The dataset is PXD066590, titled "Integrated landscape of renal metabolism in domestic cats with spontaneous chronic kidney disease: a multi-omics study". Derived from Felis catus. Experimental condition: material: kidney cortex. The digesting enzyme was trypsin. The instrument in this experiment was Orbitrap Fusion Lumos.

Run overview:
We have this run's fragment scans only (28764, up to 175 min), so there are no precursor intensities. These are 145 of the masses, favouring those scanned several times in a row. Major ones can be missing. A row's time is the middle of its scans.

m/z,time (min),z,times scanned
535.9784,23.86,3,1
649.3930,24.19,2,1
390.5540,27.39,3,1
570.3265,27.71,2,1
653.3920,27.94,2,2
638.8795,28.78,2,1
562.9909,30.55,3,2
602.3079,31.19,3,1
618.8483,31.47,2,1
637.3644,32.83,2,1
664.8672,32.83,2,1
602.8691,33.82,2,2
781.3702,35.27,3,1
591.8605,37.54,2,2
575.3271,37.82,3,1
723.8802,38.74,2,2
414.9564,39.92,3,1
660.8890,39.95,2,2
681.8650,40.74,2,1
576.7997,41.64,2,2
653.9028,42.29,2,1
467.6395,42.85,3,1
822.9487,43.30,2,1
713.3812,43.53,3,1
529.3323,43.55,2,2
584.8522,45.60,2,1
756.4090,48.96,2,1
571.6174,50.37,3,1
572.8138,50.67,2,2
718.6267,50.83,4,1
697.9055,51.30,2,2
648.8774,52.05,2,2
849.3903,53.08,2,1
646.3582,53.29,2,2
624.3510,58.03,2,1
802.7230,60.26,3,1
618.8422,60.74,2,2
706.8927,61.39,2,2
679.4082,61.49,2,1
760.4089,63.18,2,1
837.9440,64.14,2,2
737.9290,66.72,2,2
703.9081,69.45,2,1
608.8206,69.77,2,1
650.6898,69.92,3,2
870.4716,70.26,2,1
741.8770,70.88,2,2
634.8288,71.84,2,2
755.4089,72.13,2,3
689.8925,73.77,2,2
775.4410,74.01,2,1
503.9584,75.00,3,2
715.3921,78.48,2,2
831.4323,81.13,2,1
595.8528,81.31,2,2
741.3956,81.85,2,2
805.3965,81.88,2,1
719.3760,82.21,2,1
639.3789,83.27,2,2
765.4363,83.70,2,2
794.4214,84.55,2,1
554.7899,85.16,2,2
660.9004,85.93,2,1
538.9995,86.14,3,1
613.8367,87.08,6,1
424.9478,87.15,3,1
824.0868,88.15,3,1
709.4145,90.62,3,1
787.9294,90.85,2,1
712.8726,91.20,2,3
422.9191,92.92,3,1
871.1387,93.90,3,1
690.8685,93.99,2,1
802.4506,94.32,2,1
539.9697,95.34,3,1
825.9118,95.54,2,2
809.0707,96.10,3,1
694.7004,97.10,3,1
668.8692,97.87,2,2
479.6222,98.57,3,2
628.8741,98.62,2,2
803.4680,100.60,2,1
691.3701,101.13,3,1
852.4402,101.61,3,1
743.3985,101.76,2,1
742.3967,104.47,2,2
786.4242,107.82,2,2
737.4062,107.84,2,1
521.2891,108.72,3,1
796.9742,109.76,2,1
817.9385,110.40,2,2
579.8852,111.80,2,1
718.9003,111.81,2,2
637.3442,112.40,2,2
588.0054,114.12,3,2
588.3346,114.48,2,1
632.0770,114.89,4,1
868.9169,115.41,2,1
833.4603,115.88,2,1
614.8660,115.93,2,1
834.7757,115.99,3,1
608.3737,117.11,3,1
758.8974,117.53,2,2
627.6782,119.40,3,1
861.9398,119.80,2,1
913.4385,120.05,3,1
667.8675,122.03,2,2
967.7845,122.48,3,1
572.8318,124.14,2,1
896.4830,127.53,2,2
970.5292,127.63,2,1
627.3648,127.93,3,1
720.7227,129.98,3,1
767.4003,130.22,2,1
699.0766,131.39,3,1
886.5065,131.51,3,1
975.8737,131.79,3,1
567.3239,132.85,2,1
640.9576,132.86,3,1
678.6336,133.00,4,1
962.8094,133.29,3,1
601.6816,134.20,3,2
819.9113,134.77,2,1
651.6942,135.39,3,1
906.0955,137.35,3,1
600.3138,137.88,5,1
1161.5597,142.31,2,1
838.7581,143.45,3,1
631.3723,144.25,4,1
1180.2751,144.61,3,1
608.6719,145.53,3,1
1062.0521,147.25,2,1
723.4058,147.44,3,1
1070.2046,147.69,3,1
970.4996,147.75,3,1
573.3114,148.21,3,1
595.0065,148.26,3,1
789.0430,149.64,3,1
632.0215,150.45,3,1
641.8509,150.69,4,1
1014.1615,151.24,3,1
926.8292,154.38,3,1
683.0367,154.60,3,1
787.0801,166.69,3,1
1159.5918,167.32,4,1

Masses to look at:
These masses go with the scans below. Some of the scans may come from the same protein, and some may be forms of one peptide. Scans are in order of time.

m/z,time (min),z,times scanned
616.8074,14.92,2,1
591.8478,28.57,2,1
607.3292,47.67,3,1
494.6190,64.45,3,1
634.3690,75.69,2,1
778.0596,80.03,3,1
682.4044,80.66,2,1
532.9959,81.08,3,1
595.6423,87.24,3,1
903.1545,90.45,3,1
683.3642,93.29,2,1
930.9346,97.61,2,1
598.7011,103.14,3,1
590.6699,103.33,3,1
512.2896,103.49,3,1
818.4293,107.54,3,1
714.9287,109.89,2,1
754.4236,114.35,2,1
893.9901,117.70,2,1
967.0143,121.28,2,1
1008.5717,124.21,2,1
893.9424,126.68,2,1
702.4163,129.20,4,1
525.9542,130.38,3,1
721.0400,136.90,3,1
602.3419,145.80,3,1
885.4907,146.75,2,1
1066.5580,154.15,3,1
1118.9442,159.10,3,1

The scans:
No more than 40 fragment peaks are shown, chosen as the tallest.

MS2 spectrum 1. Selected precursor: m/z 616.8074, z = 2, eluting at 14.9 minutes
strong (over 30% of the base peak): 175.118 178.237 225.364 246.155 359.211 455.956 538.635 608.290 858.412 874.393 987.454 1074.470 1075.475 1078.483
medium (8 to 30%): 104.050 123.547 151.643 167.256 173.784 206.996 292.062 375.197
Annotated peaks:
| m/z | ion |
|---|---|
| 175.12 | y1 |
| 246.16 | y2 |
| 359.21 | b1 |
| 375.20 | y3 |
| 608.29 | prec-NH3 2+ |
| 858.41 | b5 |
| 874.39 | y7 |
| 987.45 | b6 |
First choice: [+229.1629]-ENQQEEAR 95%

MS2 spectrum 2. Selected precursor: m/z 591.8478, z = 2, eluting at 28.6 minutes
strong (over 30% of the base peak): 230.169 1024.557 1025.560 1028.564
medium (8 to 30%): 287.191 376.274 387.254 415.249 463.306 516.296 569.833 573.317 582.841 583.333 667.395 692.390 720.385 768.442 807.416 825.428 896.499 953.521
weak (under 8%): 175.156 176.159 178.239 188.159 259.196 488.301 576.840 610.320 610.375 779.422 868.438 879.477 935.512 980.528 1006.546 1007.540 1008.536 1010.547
Annotated peaks:
| m/z | ion |
|---|---|
| 230.17 | intact tag |
| 259.20 | a1 |
| 287.19 | b1 |
| 376.27 | y1 |
| 387.25 | a2 |
| 415.25 | b2 |
| 463.31 | y2 |
| 488.30 | a3 |
| 516.30 | b3 |
| 573.32 | b4 |
| 582.84 | prec-H2O 2+ |
| 583.33 | prec-NH3 2+ |
| 610.38 | y3 |
| 667.40 | y4 |
| 692.39 | a5 |
| 720.39 | b5 |
| 768.44 | y5 |
| 779.42 | a6 |
| 807.42 | b6 |
| 879.48 | y6-NH3 |
| 896.50 | y6 |
First choice: [+229.1629]-GQTGFSK[+229.1629] 99%

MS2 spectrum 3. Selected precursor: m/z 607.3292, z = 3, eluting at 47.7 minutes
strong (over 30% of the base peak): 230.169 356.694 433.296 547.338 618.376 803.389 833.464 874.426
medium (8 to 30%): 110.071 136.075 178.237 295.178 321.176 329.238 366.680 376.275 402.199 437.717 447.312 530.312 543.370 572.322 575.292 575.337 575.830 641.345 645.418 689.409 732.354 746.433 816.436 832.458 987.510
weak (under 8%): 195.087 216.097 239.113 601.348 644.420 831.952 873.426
Annotated peaks:
| m/z | ion |
|---|---|
| 216.10 | int SGA |
| 230.17 | intact tag |
| 329.24 | b1 |
| 376.28 | y1 |
| 433.30 | y2 |
| 530.31 | y3-NH3 |
| 547.34 | y3 |
| 572.32 | b3 |
| 601.35 | y4-NH3 |
| 618.38 | y4 |
| 689.41 | y5 |
| 732.35 | b4 |
| 746.43 | y6 |
| 803.39 | b5 |
| 816.44 | y7-NH3 |
| 833.46 | y7 |
| 874.43 | b6 |
| 987.51 | b7 |
First choice: [+229.1629]-VENC[+57.0215]AALSGAANGK[+229.1629] 99%

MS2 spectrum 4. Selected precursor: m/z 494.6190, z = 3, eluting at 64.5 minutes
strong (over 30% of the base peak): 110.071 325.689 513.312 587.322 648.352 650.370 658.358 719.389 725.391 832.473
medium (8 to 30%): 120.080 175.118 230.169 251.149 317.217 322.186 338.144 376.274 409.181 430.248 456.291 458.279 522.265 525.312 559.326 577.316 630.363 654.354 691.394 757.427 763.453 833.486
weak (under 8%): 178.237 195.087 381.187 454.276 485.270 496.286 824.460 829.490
Annotated peaks:
| m/z | ion |
|---|---|
| 110.07 | Imm-H |
| 120.08 | Imm-F |
| 175.12 | y1 |
| 195.09 | int HG |
| 230.17 | intact tag |
| 251.15 | int LH |
| 322.19 | int ALH |
| 325.69 | y6 2+ |
| 430.25 | b2 |
| 456.29 | y4 |
| 485.27 | b7 2+ |
| 496.29 | y5-NH3 |
| 513.31 | y5 |
| 577.32 | b3 |
| 648.35 | b4 |
| 650.37 | y6 |
| 691.39 | a5 |
| 719.39 | b5 |
| 763.45 | y7 |
| 832.47 | b6 |
First choice: [+229.1629]-AEFAALHGPALR 99%

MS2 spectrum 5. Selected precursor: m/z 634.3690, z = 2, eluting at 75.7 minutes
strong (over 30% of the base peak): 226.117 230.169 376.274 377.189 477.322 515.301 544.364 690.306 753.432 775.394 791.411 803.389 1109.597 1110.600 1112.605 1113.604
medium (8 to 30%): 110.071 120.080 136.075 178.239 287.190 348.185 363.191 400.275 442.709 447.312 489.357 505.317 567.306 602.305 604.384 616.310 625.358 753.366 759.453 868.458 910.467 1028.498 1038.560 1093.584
Annotated peaks:
| m/z | ion |
|---|---|
| 120.08 | Imm-F |
| 230.17 | intact tag |
| 287.19 | b1 |
| 376.27 | y1 |
| 400.28 | b2 |
| 477.32 | y2 |
| 515.30 | b3 |
| 625.36 | prec-H2O 2+ |
| 753.43 | y4 |
| 791.41 | b5 |
| 868.46 | y5 |
First choice: [+229.1629]-GLDFETK[+229.1629] 98%

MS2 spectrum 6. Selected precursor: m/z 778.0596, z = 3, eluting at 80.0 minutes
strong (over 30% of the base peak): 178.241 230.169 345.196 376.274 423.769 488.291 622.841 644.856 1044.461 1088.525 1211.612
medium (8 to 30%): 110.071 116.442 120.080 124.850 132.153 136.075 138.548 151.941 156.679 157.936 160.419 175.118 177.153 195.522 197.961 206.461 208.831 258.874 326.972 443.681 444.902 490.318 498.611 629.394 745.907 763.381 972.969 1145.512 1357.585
Annotated peaks:
| m/z | ion |
|---|---|
| 120.08 | Imm-F |
| 230.17 | intact tag |
| 376.27 | y1 |
| 423.77 | y5 2+ |
| 488.29 | y6 2+ |
| 490.32 | y2 |
| 629.39 | y3-NH3 |
| 644.86 | y9 2+ |
| 972.97 | y14 2+ |
| 1044.46 | b7 |
| 1145.51 | b8 |
| 1357.59 | b10 |
First choice: [+229.1629]-GTFC[+57.0215]SFDTPDESIRNK[+229.1629] 90%

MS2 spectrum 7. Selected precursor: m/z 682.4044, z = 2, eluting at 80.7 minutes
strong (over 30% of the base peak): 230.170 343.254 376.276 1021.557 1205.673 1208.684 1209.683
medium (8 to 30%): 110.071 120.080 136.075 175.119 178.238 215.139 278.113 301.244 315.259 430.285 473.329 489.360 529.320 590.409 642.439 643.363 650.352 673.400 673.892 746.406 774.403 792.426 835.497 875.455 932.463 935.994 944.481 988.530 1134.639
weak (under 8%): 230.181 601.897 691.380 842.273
Annotated peaks:
| m/z | ion |
|---|---|
| 230.17 | intact tag |
| 315.26 | a1 |
| 343.25 | b1 |
| 376.28 | y1 |
| 489.36 | y2 |
| 529.32 | b3 |
| 590.41 | y3 |
| 643.36 | b4 |
| 673.40 | prec-H2O 2+ |
| 673.89 | prec-NH3 2+ |
| 746.41 | a5 |
| 774.40 | b5 |
| 835.50 | y5 |
| 875.46 | b6 |
| 988.53 | b7 |
| 1021.56 | y7 |
First choice: [+229.1629]-LGENMTLK[+229.1629] 99%

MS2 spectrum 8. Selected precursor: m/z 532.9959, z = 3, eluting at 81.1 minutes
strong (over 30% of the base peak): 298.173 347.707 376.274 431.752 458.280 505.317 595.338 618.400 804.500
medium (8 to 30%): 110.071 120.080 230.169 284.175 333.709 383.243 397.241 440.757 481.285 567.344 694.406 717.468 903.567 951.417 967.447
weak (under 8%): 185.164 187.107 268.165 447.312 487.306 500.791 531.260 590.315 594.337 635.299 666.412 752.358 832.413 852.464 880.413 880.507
Annotated peaks:
| m/z | ion |
|---|---|
| 110.07 | Imm-H |
| 187.11 | int VS |
| 230.17 | intact tag |
| 298.17 | b3 2+ |
| 347.71 | b4 2+ |
| 376.27 | y1 |
| 397.24 | b5 2+ |
| 431.75 | b6-H2O 2+ |
| 440.76 | b6 2+ |
| 458.28 | b2 |
| 481.29 | b7-H2O 2+ |
| 487.31 | y2-H2O |
| 505.32 | y2 |
| 567.34 | a3 |
| 595.34 | b3 |
| 618.40 | y3 |
| 666.41 | a4 |
| 694.41 | b4 |
| 717.47 | y4 |
| 804.50 | y5 |
| 880.51 | b6 |
| 903.57 | y6 |
First choice: [+229.1629]-VEHVVSVLEK[+229.1629] 99%

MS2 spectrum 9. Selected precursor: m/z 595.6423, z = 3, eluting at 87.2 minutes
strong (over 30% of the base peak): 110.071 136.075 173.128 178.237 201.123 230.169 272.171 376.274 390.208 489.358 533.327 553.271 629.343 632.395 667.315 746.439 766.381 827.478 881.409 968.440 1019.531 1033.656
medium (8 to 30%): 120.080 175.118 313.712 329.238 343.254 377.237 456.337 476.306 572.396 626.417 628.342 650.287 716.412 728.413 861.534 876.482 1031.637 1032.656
Annotated peaks:
| m/z | ion |
|---|---|
| 120.08 | Imm-F |
| 136.08 | Imm-Y |
| 175.12 | y1 |
| 230.17 | intact tag |
| 377.24 | b1 |
| 390.21 | y4 |
| 476.31 | b2 |
| 533.33 | b3 |
| 553.27 | y5 |
| 632.40 | b4 |
| 650.29 | y6-NH3 |
| 667.32 | y6 |
| 746.44 | b5 |
| 766.38 | y7 |
| 881.41 | y8 |
| 968.44 | y9 |
| 1019.53 | b8 |
First choice: [+229.1629]-FVGVNASDVNYSAGR 99%

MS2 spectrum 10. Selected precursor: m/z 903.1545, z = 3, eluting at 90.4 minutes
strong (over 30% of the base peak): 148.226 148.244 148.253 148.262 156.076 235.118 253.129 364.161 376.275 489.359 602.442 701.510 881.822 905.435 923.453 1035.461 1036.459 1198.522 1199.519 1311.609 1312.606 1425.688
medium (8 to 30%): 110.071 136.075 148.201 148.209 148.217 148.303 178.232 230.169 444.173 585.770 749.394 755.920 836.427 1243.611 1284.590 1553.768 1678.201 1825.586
Annotated peaks:
| m/z | ion |
|---|---|
| 110.07 | Imm-H |
| 230.17 | intact tag |
| 376.28 | y1 |
| 489.36 | y2 |
| 602.44 | y3 |
| 701.51 | y4 |
| 749.39 | b6 |
| 836.43 | b7 |
| 923.45 | b8 |
First choice: LQEQHLSSPQASQSLDQEVLLK[+229.1629] 90%

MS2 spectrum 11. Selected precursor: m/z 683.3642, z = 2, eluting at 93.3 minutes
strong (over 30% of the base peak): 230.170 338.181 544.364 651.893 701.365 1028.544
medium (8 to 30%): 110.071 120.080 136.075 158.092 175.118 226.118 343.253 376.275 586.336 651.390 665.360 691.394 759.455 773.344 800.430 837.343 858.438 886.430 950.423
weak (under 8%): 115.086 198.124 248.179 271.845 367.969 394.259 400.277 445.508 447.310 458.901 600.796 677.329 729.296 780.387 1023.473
Annotated peaks:
| m/z | ion |
|---|---|
| 136.08 | Imm-Y |
| 158.09 | y1-NH3 |
| 175.12 | y1 |
| 230.17 | intact tag |
| 338.18 | y2 |
| 343.25 | b1 |
| 400.28 | b2 |
| 586.34 | b4 |
| 665.36 | y5 |
| 701.37 | b5 |
| 780.39 | y6 |
| 800.43 | b6 |
| 1023.47 | y9 |
| 1028.54 | b8 |
First choice: [+229.1629]-LGADDVIDYR 99%

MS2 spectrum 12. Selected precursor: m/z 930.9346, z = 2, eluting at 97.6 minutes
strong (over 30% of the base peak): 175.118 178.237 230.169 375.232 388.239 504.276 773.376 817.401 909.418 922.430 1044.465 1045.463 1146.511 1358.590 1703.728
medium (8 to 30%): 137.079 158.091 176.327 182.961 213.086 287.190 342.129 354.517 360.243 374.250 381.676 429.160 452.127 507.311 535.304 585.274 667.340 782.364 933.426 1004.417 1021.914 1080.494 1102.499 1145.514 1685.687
Annotated peaks:
| m/z | ion |
|---|---|
| 158.09 | y1-NH3 |
| 175.12 | y1 |
| 213.09 | int PD |
| 230.17 | intact tag |
| 287.19 | b1 |
| 342.13 | int PDE |
| 360.24 | a2 |
| 375.23 | y3 |
| 388.24 | b2 |
| 429.16 | int DTPD |
| 504.28 | y4 |
| 507.31 | a3 |
| 535.30 | b3 |
| 782.36 | b5 |
| 817.40 | y7 |
| 922.43 | prec-NH3 2+ |
| 1044.47 | b7 |
| 1145.51 | b8 |
First choice: [+229.1629]-GTFC[+57.0215]SFDTPDESIR 99%

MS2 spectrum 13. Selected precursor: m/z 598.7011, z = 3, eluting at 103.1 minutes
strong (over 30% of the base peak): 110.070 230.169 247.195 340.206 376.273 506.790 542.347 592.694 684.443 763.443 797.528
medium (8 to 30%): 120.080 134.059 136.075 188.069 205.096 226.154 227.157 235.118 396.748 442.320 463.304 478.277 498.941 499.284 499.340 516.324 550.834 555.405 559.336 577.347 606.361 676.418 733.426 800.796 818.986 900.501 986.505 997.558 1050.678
Annotated peaks:
| m/z | ion |
|---|---|
| 110.07 | Imm-H |
| 230.17 | intact tag |
| 235.12 | int PH |
| 376.27 | y1 |
| 442.32 | b2 |
| 463.30 | y2 |
| 499.28 | y7 2+ |
| 516.32 | b7 2+ |
| 550.83 | b8-H2O 2+ |
| 555.41 | b3 |
| 559.34 | y3-H2O |
| 577.35 | y3 |
| 592.69 | prec-H2O 3+ |
| 676.42 | y4 |
| 684.44 | b4 |
| 763.44 | y5 |
| 797.53 | b5 |
| 900.50 | y6 |
| 997.56 | y7 |
First choice: [+229.1629]-IVLELPHSVNSK[+229.1629] 99%

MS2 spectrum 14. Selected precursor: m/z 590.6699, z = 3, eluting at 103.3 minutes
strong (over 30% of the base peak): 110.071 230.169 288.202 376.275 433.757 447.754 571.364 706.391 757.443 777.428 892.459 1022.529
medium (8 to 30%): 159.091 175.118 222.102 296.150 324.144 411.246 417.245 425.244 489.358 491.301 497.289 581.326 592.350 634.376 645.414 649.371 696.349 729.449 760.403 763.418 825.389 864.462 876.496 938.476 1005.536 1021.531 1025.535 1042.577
Annotated peaks:
| m/z | ion |
|---|---|
| 110.07 | Imm-H |
| 159.09 | Imm-W |
| 230.17 | intact tag |
| 296.15 | int WH-CO |
| 324.14 | int WH |
| 376.28 | y1 |
| 447.75 | b5 2+ |
| 491.30 | y2 |
| 497.29 | b6 2+ |
| 571.36 | b3 |
| 592.35 | y3 |
| 706.39 | y4 |
| 729.45 | a4 |
| 757.44 | b4 |
| 760.40 | y5-NH3 |
| 777.43 | y5 |
| 876.50 | y6 |
First choice: [+229.1629]-ILDWHVANTDK[+229.1629] 99%
Likely interfering peptide: [+229.1629]-GFSLEELR/2 at m/z 590.33, with y1 175.12, y2 288.20, y3 417.25, b4 634.38, b5 763.42, b6 892.46, b7 1005.54

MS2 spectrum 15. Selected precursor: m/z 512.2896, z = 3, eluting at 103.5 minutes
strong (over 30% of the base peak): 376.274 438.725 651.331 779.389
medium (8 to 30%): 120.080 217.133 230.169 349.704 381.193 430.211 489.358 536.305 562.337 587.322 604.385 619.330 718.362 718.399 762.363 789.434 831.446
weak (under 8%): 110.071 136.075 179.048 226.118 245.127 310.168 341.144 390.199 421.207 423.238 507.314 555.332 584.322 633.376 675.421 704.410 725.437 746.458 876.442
Annotated peaks:
| m/z | ion |
|---|---|
| 230.17 | intact tag |
| 376.27 | y1 |
| 562.34 | y3 |
| 587.32 | b3 |
| 633.38 | y4 |
| 704.41 | y5 |
| 718.36 | b4 |
| 831.45 | b5 |
First choice: [+229.1629]-VEEMLAAGEK[+229.1629] 99%
Likely interfering peptide: [+229.1629]-M[+15.9949]LEVAAADIK[+229.1629]/3 at m/z 512.30, with y2 489.36, y3 604.39, b3 619.33, y4 675.42, b4 718.40, y5 746.46, b5 789.43

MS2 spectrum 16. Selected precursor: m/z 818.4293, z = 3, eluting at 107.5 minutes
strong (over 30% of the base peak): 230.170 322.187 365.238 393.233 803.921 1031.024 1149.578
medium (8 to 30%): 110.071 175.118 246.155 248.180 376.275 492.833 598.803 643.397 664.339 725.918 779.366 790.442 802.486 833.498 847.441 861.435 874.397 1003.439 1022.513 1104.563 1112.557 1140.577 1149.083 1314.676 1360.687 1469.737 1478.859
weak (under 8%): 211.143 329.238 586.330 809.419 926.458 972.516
Relative to scan 1, this peptide measures about 1220.67 Da heavier. Recurring here: that scan's y1, y2 and y7.
Annotated peaks:
| m/z | ion |
|---|---|
| 175.12 | y1 |
| 211.14 | int PL |
| 230.17 | intact tag |
| 246.16 | y2 |
| 365.24 | a1 |
| 393.23 | b1 |
| 725.92 | b8 2+ |
| 790.44 | b9 2+ |
| 803.92 | y11 2+ |
| 847.44 | b5 |
| 861.44 | y12 2+ |
| 874.40 | y7 |
| 1003.44 | y8 |
| 1022.51 | y15-NH3 2+ |
| 1031.02 | y15 2+ |
| 1104.56 | b14 2+ |
| 1360.69 | y9 |
First choice: [+229.1629]-YPLEDFVK[+229.1629]ENQQEEAR 99%

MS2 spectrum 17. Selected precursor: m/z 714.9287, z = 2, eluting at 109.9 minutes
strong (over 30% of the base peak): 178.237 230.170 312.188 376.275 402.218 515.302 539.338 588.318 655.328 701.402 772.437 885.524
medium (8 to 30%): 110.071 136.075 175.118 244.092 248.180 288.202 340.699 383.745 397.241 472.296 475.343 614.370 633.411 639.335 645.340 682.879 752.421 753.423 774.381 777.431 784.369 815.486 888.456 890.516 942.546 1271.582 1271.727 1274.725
Annotated peaks:
| m/z | ion |
|---|---|
| 136.08 | Imm-Y |
| 230.17 | intact tag |
| 376.28 | y1 |
| 402.22 | b2 |
| 515.30 | b3 |
| 539.34 | y2 |
| 614.37 | b4 |
| 777.43 | b5 |
| 815.49 | y4 |
| 890.52 | b6 |
First choice: [+229.1629]-GDIVYIYK[+229.1629] 99%

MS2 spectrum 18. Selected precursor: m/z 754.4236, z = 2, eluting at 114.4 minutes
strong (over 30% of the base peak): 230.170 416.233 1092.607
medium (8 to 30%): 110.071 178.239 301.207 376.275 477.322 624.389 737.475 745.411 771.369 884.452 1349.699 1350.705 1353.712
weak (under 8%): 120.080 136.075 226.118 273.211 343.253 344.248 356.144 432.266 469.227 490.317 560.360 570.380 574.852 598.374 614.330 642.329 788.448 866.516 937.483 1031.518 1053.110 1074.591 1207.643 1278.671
Annotated peaks:
| m/z | ion |
|---|---|
| 120.08 | Imm-F |
| 230.17 | intact tag |
| 273.21 | a1 |
| 301.21 | b1 |
| 356.14 | int PEE |
| 376.28 | y1 |
| 416.23 | b2 |
| 469.23 | int PEEL |
| 477.32 | y2 |
| 614.33 | a4 |
| 624.39 | y3 |
| 642.33 | b4 |
| 737.48 | y4 |
| 745.41 | prec-H2O 2+ |
| 771.37 | b5 |
| 866.52 | y5 |
| 884.45 | b6 |
| 1031.52 | b7 |
| 1074.59 | y7-H2O |
| 1092.61 | y7 |
| 1207.64 | y8 |
First choice: [+229.1629]-ADPEELFTK[+229.1629] 99%

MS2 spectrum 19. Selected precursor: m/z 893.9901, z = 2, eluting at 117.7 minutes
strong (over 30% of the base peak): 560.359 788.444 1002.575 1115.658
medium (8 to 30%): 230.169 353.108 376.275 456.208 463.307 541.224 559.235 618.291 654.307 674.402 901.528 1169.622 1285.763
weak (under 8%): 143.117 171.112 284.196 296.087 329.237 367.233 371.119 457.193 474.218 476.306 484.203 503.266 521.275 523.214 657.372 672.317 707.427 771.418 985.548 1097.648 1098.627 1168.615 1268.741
Annotated peaks:
| m/z | ion |
|---|---|
| 143.12 | int GI-CO |
| 171.11 | int GI |
| 230.17 | intact tag |
| 284.20 | int IGI |
| 371.12 | b4-H2O |
| 376.28 | y1 |
| 463.31 | y2 |
| 484.20 | b5-H2O |
| 541.22 | b6-H2O |
| 559.24 | b6 |
| 560.36 | y3 |
| 654.31 | b7-H2O |
| 657.37 | y4-NH3 |
| 672.32 | b7 |
| 674.40 | y4 |
| 771.42 | y5-NH3 |
| 788.44 | y5 |
| 901.53 | y6 |
| 985.55 | y7-NH3 |
| 1002.58 | y7 |
| 1097.65 | y8-H2O |
| 1098.63 | y8-NH3 |
| 1115.66 | y8 |
| 1268.74 | y10-NH3 |
| 1285.76 | y10 |
First choice: EDSGIGILTLNNPSK[+229.1629] 99%

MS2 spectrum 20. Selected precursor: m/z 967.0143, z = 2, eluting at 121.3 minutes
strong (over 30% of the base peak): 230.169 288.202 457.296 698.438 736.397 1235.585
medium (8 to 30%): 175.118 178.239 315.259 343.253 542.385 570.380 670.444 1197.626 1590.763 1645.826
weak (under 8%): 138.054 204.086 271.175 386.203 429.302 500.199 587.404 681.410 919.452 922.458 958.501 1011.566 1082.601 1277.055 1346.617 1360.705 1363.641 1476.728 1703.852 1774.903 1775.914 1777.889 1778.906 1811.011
Annotated peaks:
| m/z | ion |
|---|---|
| 175.12 | y1 |
| 230.17 | intact tag |
| 271.18 | y2-NH3 |
| 288.20 | y2 |
| 315.26 | a1 |
| 343.25 | b1 |
| 386.20 | y3-NH3 |
| 429.30 | a2 |
| 457.30 | b2 |
| 500.20 | int PSEAD |
| 542.39 | a3 |
| 570.38 | b3 |
| 670.44 | a4 |
| 681.41 | b4-NH3 |
| 698.44 | b4 |
| 736.40 | y6 |
| 922.46 | y8 |
| 958.50 | prec-NH3 2+ |
| 1011.57 | b7 |
| 1082.60 | b8 |
| 1197.63 | b9 |
| 1235.59 | y11 |
| 1346.62 | y12-NH3 |
| 1363.64 | y12 |
| 1476.73 | y13 |
| 1590.76 | y14 |
| 1645.83 | b13 |
First choice: [+229.1629]-LNIQPSEADYAVDIR 99%

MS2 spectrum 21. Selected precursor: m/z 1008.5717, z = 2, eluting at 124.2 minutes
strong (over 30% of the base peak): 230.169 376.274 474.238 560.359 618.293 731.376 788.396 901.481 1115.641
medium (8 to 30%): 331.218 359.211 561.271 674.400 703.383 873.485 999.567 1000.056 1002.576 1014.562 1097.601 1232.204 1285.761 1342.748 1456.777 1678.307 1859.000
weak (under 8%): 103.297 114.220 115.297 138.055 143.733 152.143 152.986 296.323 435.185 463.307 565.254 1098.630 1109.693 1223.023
Against scan 19, this peptide measures about 229.16 Da heavier. Recurring here: that scan's y1, y2, y3, y4, y7 and y10. Shifted by that mass: scan 19's b6 to 788.40, b7 to 901.48.
Annotated peaks:
| m/z | ion |
|---|---|
| 230.17 | intact tag |
| 331.22 | a1 |
| 359.21 | b1 |
| 376.27 | y1 |
| 463.31 | y2 |
| 474.24 | b2 |
| 560.36 | y3 |
| 561.27 | b3 |
| 618.29 | b4 |
| 674.40 | y4 |
| 703.38 | a5 |
| 731.38 | b5 |
| 788.40 | b6 |
| 873.49 | a7 |
| 901.48 | b7 |
| 999.57 | prec-H2O 2+ |
| 1000.06 | prec-NH3 2+ |
| 1002.58 | y7 |
| 1014.56 | b8 |
| 1097.60 | b9-H2O |
| 1098.63 | y8-NH3 |
| 1285.76 | y10 |
| 1342.75 | b11 |
| 1456.78 | b12 |
First choice: [+229.1629]-EDSGIGILTLNNPSK[+229.1629] 99%

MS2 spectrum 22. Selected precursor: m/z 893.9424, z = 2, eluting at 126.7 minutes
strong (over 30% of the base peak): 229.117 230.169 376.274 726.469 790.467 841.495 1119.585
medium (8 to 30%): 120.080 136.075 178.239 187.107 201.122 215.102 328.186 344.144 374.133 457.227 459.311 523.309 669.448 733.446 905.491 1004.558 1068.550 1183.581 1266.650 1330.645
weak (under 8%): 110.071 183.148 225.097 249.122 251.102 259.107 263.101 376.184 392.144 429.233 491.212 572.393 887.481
Annotated peaks:
| m/z | ion |
|---|---|
| 120.08 | Imm-F |
| 136.08 | Imm-Y |
| 187.11 | int DV-CO |
| 201.12 | a2 |
| 215.10 | int DV |
| 229.12 | b2 |
| 230.17 | intact tag |
| 263.10 | int FD |
| 328.19 | b3 |
| 344.14 | int DVE |
| 374.13 | int EFD-H2O |
| 376.18 | int VEF |
| 376.27 | y1 |
| 392.14 | int EFD |
| 429.23 | a4 |
| 457.23 | b4 |
| 459.31 | y2-CH4SO |
| 491.21 | int DVEF |
| 523.31 | y2 |
| 572.39 | y3-CH4SO |
| 669.45 | y4-CH4SO |
| 726.47 | y5-CH4SO |
| 733.45 | y4 |
| 790.47 | y5 |
| 841.50 | y6-CH4SO |
| 887.48 | y6-H2O |
| 905.49 | y6 |
| 1004.56 | y7-CH4SO |
| 1068.55 | y7 |
| 1119.59 | y8-CH4SO |
| 1183.58 | y8 |
| 1266.65 | y9-CH4SO |
| 1330.65 | y9 |
First choice: IDVEFDYDGPLM[+15.9949]K[+229.1629] 99%

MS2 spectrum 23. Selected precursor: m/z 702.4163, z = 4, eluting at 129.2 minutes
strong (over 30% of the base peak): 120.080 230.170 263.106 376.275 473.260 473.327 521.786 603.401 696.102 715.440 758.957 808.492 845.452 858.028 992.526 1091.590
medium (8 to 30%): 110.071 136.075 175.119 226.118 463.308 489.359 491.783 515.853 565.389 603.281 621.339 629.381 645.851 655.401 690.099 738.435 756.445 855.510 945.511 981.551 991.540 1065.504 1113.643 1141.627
Annotated peaks:
| m/z | ion |
|---|---|
| 120.08 | Imm-F |
| 230.17 | intact tag |
| 376.28 | y1 |
| 473.33 | y2 |
| 515.85 | y5 2+ |
| 565.39 | y6 2+ |
| 629.38 | b4 |
| 715.44 | y9 2+ |
| 758.96 | y10 2+ |
| 808.49 | y11 2+ |
| 845.45 | b6 |
| 858.03 | y12 2+ |
| 992.53 | b7 |
| 1091.59 | b8 |
First choice: [+229.1629]-QGTLSEFVVVSGNEVSLK[+229.1629]PK[+229.1629] via the M+1 peak 99%

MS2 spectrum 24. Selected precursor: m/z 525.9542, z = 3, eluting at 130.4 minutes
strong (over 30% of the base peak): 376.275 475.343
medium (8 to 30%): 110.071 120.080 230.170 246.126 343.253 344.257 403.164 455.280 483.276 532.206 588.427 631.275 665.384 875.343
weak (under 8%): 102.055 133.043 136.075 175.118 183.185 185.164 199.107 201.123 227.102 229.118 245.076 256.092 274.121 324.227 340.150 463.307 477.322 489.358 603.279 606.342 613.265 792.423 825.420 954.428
Annotated peaks:
| m/z | ion |
|---|---|
| 102.06 | Imm-E |
| 133.04 | a1 |
| 201.12 | int EV-CO |
| 229.12 | int EV |
| 230.17 | intact tag |
| 245.08 | int ED |
| 246.13 | a2 |
| 274.12 | b2 |
| 376.28 | y1 |
| 403.16 | b3 |
| 475.34 | y2 |
| 532.21 | b4 |
| 588.43 | y3 |
| 603.28 | a5 |
| 613.27 | b5-H2O |
| 631.28 | b5 |
| 875.34 | b7 |
First choice: C[+57.0215]LEEVEDLIVK[+229.1629] 99%

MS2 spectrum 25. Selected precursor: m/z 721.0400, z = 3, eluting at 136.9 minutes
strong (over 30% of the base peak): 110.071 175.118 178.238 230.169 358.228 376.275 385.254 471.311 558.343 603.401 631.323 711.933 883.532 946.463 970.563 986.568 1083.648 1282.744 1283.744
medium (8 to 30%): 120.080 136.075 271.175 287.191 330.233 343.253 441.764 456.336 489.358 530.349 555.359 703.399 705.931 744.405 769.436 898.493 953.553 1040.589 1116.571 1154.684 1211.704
Annotated peaks:
| m/z | ion |
|---|---|
| 175.12 | y1 |
| 230.17 | intact tag |
| 271.18 | y2-NH3 |
| 385.25 | y3 |
| 555.36 | y5 |
| 631.32 | b4 |
| 744.41 | b5 |
| 898.49 | y8 |
| 946.46 | b7 |
| 1116.57 | y10 |
First choice: [+229.1629]-SAQDLSDVSMDEVGIPLR 90%
Likely interfering peptide: [+229.1629]-GALSPGGLASLLR/2 at m/z 720.94, with b2 358.23, b3 471.31, b4 558.34, b7 769.44, y9 883.53, b9 953.55, y10 970.56, b10 1040.59, y11 1083.65, y12 1154.68

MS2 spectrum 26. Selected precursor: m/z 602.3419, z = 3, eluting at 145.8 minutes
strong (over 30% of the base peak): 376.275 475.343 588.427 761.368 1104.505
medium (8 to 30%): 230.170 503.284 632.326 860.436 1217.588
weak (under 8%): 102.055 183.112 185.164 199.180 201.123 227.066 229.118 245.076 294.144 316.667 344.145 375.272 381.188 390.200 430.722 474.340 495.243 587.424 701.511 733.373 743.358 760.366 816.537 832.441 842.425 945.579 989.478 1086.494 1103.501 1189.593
Against scan 24, this peptide measures about 229.16 Da heavier. Shared peaks include that scan's y1, y2 and y3. Moved by the same mass: that scan's b2 to 503.28, b3 to 632.33, b4 to 761.37, b5 to 860.44, b7 to 1104.51.
Annotated peaks:
| m/z | ion |
|---|---|
| 102.06 | Imm-E |
| 201.12 | int EV-CO |
| 227.07 | int ED-H2O |
| 229.12 | int EV |
| 230.17 | intact tag |
| 245.08 | int ED |
| 344.15 | int VED |
| 376.28 | y1 |
| 390.20 | b1 |
| 475.34 | y2 |
| 503.28 | b2 |
| 588.43 | y3 |
| 632.33 | b3 |
| 701.51 | y4 |
| 733.37 | a4 |
| 743.36 | b4-H2O |
| 761.37 | b4 |
| 816.54 | y5 |
| 832.44 | a5 |
| 842.43 | b5-H2O |
| 860.44 | b5 |
| 945.58 | y6 |
| 989.48 | b6 |
| 1086.49 | b7-H2O |
| 1104.51 | b7 |
| 1189.59 | a8 |
| 1217.59 | b8 |
First choice: [+229.1629]-C[+57.0215]LEEVEDLIVK[+229.1629] 99%

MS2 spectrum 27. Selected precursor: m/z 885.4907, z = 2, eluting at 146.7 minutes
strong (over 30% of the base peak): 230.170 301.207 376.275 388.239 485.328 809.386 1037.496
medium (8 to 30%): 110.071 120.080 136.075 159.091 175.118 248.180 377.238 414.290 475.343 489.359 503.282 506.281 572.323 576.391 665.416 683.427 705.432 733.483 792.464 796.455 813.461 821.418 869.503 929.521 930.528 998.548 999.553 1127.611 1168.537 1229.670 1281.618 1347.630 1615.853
Annotated peaks:
| m/z | ion |
|---|---|
| 120.08 | Imm-F |
| 230.17 | intact tag |
| 376.28 | y1 |
| 377.24 | b1 |
| 489.36 | y2 |
| 506.28 | b2 |
| 733.48 | y4 |
| 809.39 | b5 |
| 1037.50 | b7 |
| 1168.54 | b8 |
| 1281.62 | b9 |
First choice: [+229.1629]-FESTDLDMLIK[+229.1629] 99%
Likely interfering peptide: [+229.1629]-ALAPTWEQLALGLEHSETVK[+229.1629]/3 at m/z 884.50, with b2 414.29, y2 475.34, b3 485.33, y3 576.39, b5 683.43, y4 705.43, y5 792.46, b6 869.50, y6 929.52, b7 998.55

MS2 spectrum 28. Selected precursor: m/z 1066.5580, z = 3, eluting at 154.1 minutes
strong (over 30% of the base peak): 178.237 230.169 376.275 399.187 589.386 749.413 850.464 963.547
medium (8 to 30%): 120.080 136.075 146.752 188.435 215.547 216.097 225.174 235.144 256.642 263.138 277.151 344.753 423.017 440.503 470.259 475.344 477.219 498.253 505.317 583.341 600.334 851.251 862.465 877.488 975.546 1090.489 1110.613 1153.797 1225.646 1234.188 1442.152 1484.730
Annotated peaks:
| m/z | ion |
|---|---|
| 120.08 | Imm-F |
| 136.08 | Imm-Y |
| 216.10 | int SQ |
| 230.17 | intact tag |
| 235.14 | a2 |
| 263.14 | b2 |
| 376.28 | y1 |
| 399.19 | int PSVD |
| 475.34 | y2 |
| 498.25 | int PSVDV |
| 589.39 | y3 |
| 749.41 | y4 |
| 850.46 | y5 |
| 862.47 | b8 |
| 963.55 | y6 |
| 975.55 | b9 |
| 1110.61 | y7 |
| 1225.65 | y8 |
| 1484.73 | y11 |
First choice: YVATSQVLLPSVDVLQGSDDFLTC[+57.0215]NVK[+229.1629] 90%

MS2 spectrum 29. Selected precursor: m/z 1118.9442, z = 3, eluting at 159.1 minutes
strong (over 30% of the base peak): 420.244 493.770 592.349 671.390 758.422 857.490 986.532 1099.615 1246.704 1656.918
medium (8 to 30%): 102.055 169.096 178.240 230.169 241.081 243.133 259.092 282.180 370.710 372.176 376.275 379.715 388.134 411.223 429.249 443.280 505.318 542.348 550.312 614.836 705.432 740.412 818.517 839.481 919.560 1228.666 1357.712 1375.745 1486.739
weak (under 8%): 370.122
Annotated peaks:
| m/z | ion |
|---|---|
| 102.06 | Imm-E |
| 169.10 | int PA |
| 230.17 | intact tag |
| 241.08 | int EE-H2O |
| 243.13 | int EL |
| 259.09 | int EE |
| 282.18 | int IPA |
| 370.12 | int EEE-H2O |
| 372.18 | int ELE |
| 376.28 | y1 |
| 388.13 | int EEE |
| 411.22 | int PALE |
| 443.28 | b3 |
| 505.32 | y2 |
| 542.35 | b4 |
| 592.35 | y3 |
| 671.39 | b5 |
| 705.43 | y4 |
| 740.41 | b6-H2O |
| 758.42 | b6 |
| 818.52 | y5 |
| 839.48 | b7-H2O |
| 857.49 | b7 |
| 919.56 | y6 |
| 986.53 | b8 |
| 1099.62 | b9 |
| 1228.67 | b10 |
| 1246.70 | y9 |
| 1357.71 | b11 |
| 1375.75 | y10 |
| 1486.74 | b12 |
| 1656.92 | y13 |
First choice: [+229.1629]-AAAVESVELEEEVIPALEPTETLLSEK[+229.1629] 99%

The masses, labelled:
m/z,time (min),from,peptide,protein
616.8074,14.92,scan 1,[+229.1629]-ENQQEEAR,ABAT
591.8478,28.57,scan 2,[+229.1629]-GQTGFSK[+229.1629],ABAT
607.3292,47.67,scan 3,[+229.1629]-VENC[+57.0215]AALSGAANGK[+229.1629],CLEC3B
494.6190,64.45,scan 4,[+229.1629]-AEFAALHGPALR,TTLL12
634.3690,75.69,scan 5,[+229.1629]-GLDFETK[+229.1629],CDH1
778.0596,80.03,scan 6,[+229.1629]-GTFC[+57.0215]SFDTPDESIRNK[+229.1629],ABAT
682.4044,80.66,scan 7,[+229.1629]-LGENMTLK[+229.1629],TSFM
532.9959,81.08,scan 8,[+229.1629]-VEHVVSVLEK[+229.1629],UGGT1
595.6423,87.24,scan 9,[+229.1629]-FVGVNASDVNYSAGR,ZADH2
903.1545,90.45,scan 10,LQEQHLSSPQASQSLDQEVLLK[+229.1629],BCL2L13
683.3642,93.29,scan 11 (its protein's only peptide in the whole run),[+229.1629]-LGADDVIDYR,RTN4IP1 (rests on one peptide)
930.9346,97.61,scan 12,[+229.1629]-GTFC[+57.0215]SFDTPDESIR,ABAT
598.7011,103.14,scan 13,[+229.1629]-IVLELPHSVNSK[+229.1629],ZADH2
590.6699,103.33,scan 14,[+229.1629]-ILDWHVANTDK[+229.1629],TALDO1
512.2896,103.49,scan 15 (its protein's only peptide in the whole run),[+229.1629]-VEEMLAAGEK[+229.1629],CRACD (rests on one peptide)
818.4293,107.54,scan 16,[+229.1629]-YPLEDFVK[+229.1629]ENQQEEAR,ABAT
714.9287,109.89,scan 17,[+229.1629]-GDIVYIYK[+229.1629],SORBS1
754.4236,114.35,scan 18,[+229.1629]-ADPEELFTK[+229.1629],STK24
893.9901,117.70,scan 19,EDSGIGILTLNNPSK[+229.1629],ECHDC1
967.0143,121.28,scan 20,[+229.1629]-LNIQPSEADYAVDIR,UGGT1
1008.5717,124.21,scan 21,[+229.1629]-EDSGIGILTLNNPSK[+229.1629],ECHDC1
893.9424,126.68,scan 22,IDVEFDYDGPLM[+15.9949]K[+229.1629],ABAT
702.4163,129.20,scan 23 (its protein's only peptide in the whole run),[+229.1629]-QGTLSEFVVVSGNEVSLK[+229.1629]PK[+229.1629] via the M+1 peak,RTN4IP1 (rests on one peptide)
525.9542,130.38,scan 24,C[+57.0215]LEEVEDLIVK[+229.1629],ABAT
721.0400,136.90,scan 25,[+229.1629]-SAQDLSDVSMDEVGIPLR,SORBS1
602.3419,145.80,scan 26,[+229.1629]-C[+57.0215]LEEVEDLIVK[+229.1629],ABAT
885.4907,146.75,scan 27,[+229.1629]-FESTDLDMLIK[+229.1629],NUCB2
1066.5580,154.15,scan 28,YVATSQVLLPSVDVLQGSDDFLTC[+57.0215]NVK[+229.1629],Ig-like domain-containing protein (A0ABI7Y275)
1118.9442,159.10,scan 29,[+229.1629]-AAAVESVELEEEVIPALEPTETLLSEK[+229.1629],BCL2L13

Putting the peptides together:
- Scans 1, 2, 6, 12, 16, 22, 24 and 26: 7 peptides of 4-aminobutyrate aminotransferase, mitochondrial (ABAT, A0ABI7WQ92). These scans cover residues 35-47, 185-191, 253-279 and 437-452 of its 500 residues.
- Scans 8 and 20: 2 peptides of UDP-glucose glycoprotein glucosyltransferase 1 (UGGT1, A0ABI7YAP5). These scans cover residues 440-454 and 586-595 of its 1556 residues.
- Scans 9 and 13: 2 peptides of Enoyl reductase (ER) domain-containing protein (ZADH2, A0ABI7X6C7). These scans cover residues 71-85 and 365-376 of its 377 residues.
- Scans 10 and 29: 2 peptides of Bcl-2 Bcl-2 homology region 1-3 domain-containing protein (BCL2L13, A0ABI7YY40). These scans cover residues 31-52 and 385-411 of its 466 residues.
- Scans 11 and 23: 2 peptides of Enoyl reductase (ER) domain-containing protein (RTN4IP1, A0ABI7VVM4). These scans cover residues 153-172 and 248-257 of its 445 residues.
- Scans 17 and 25: 2 peptides of Sorbin and SH3 domain containing 1 (SORBS1, A0ABI7WUS8). These scans cover residues 566-583 and 993-1000 of its 1488 residues.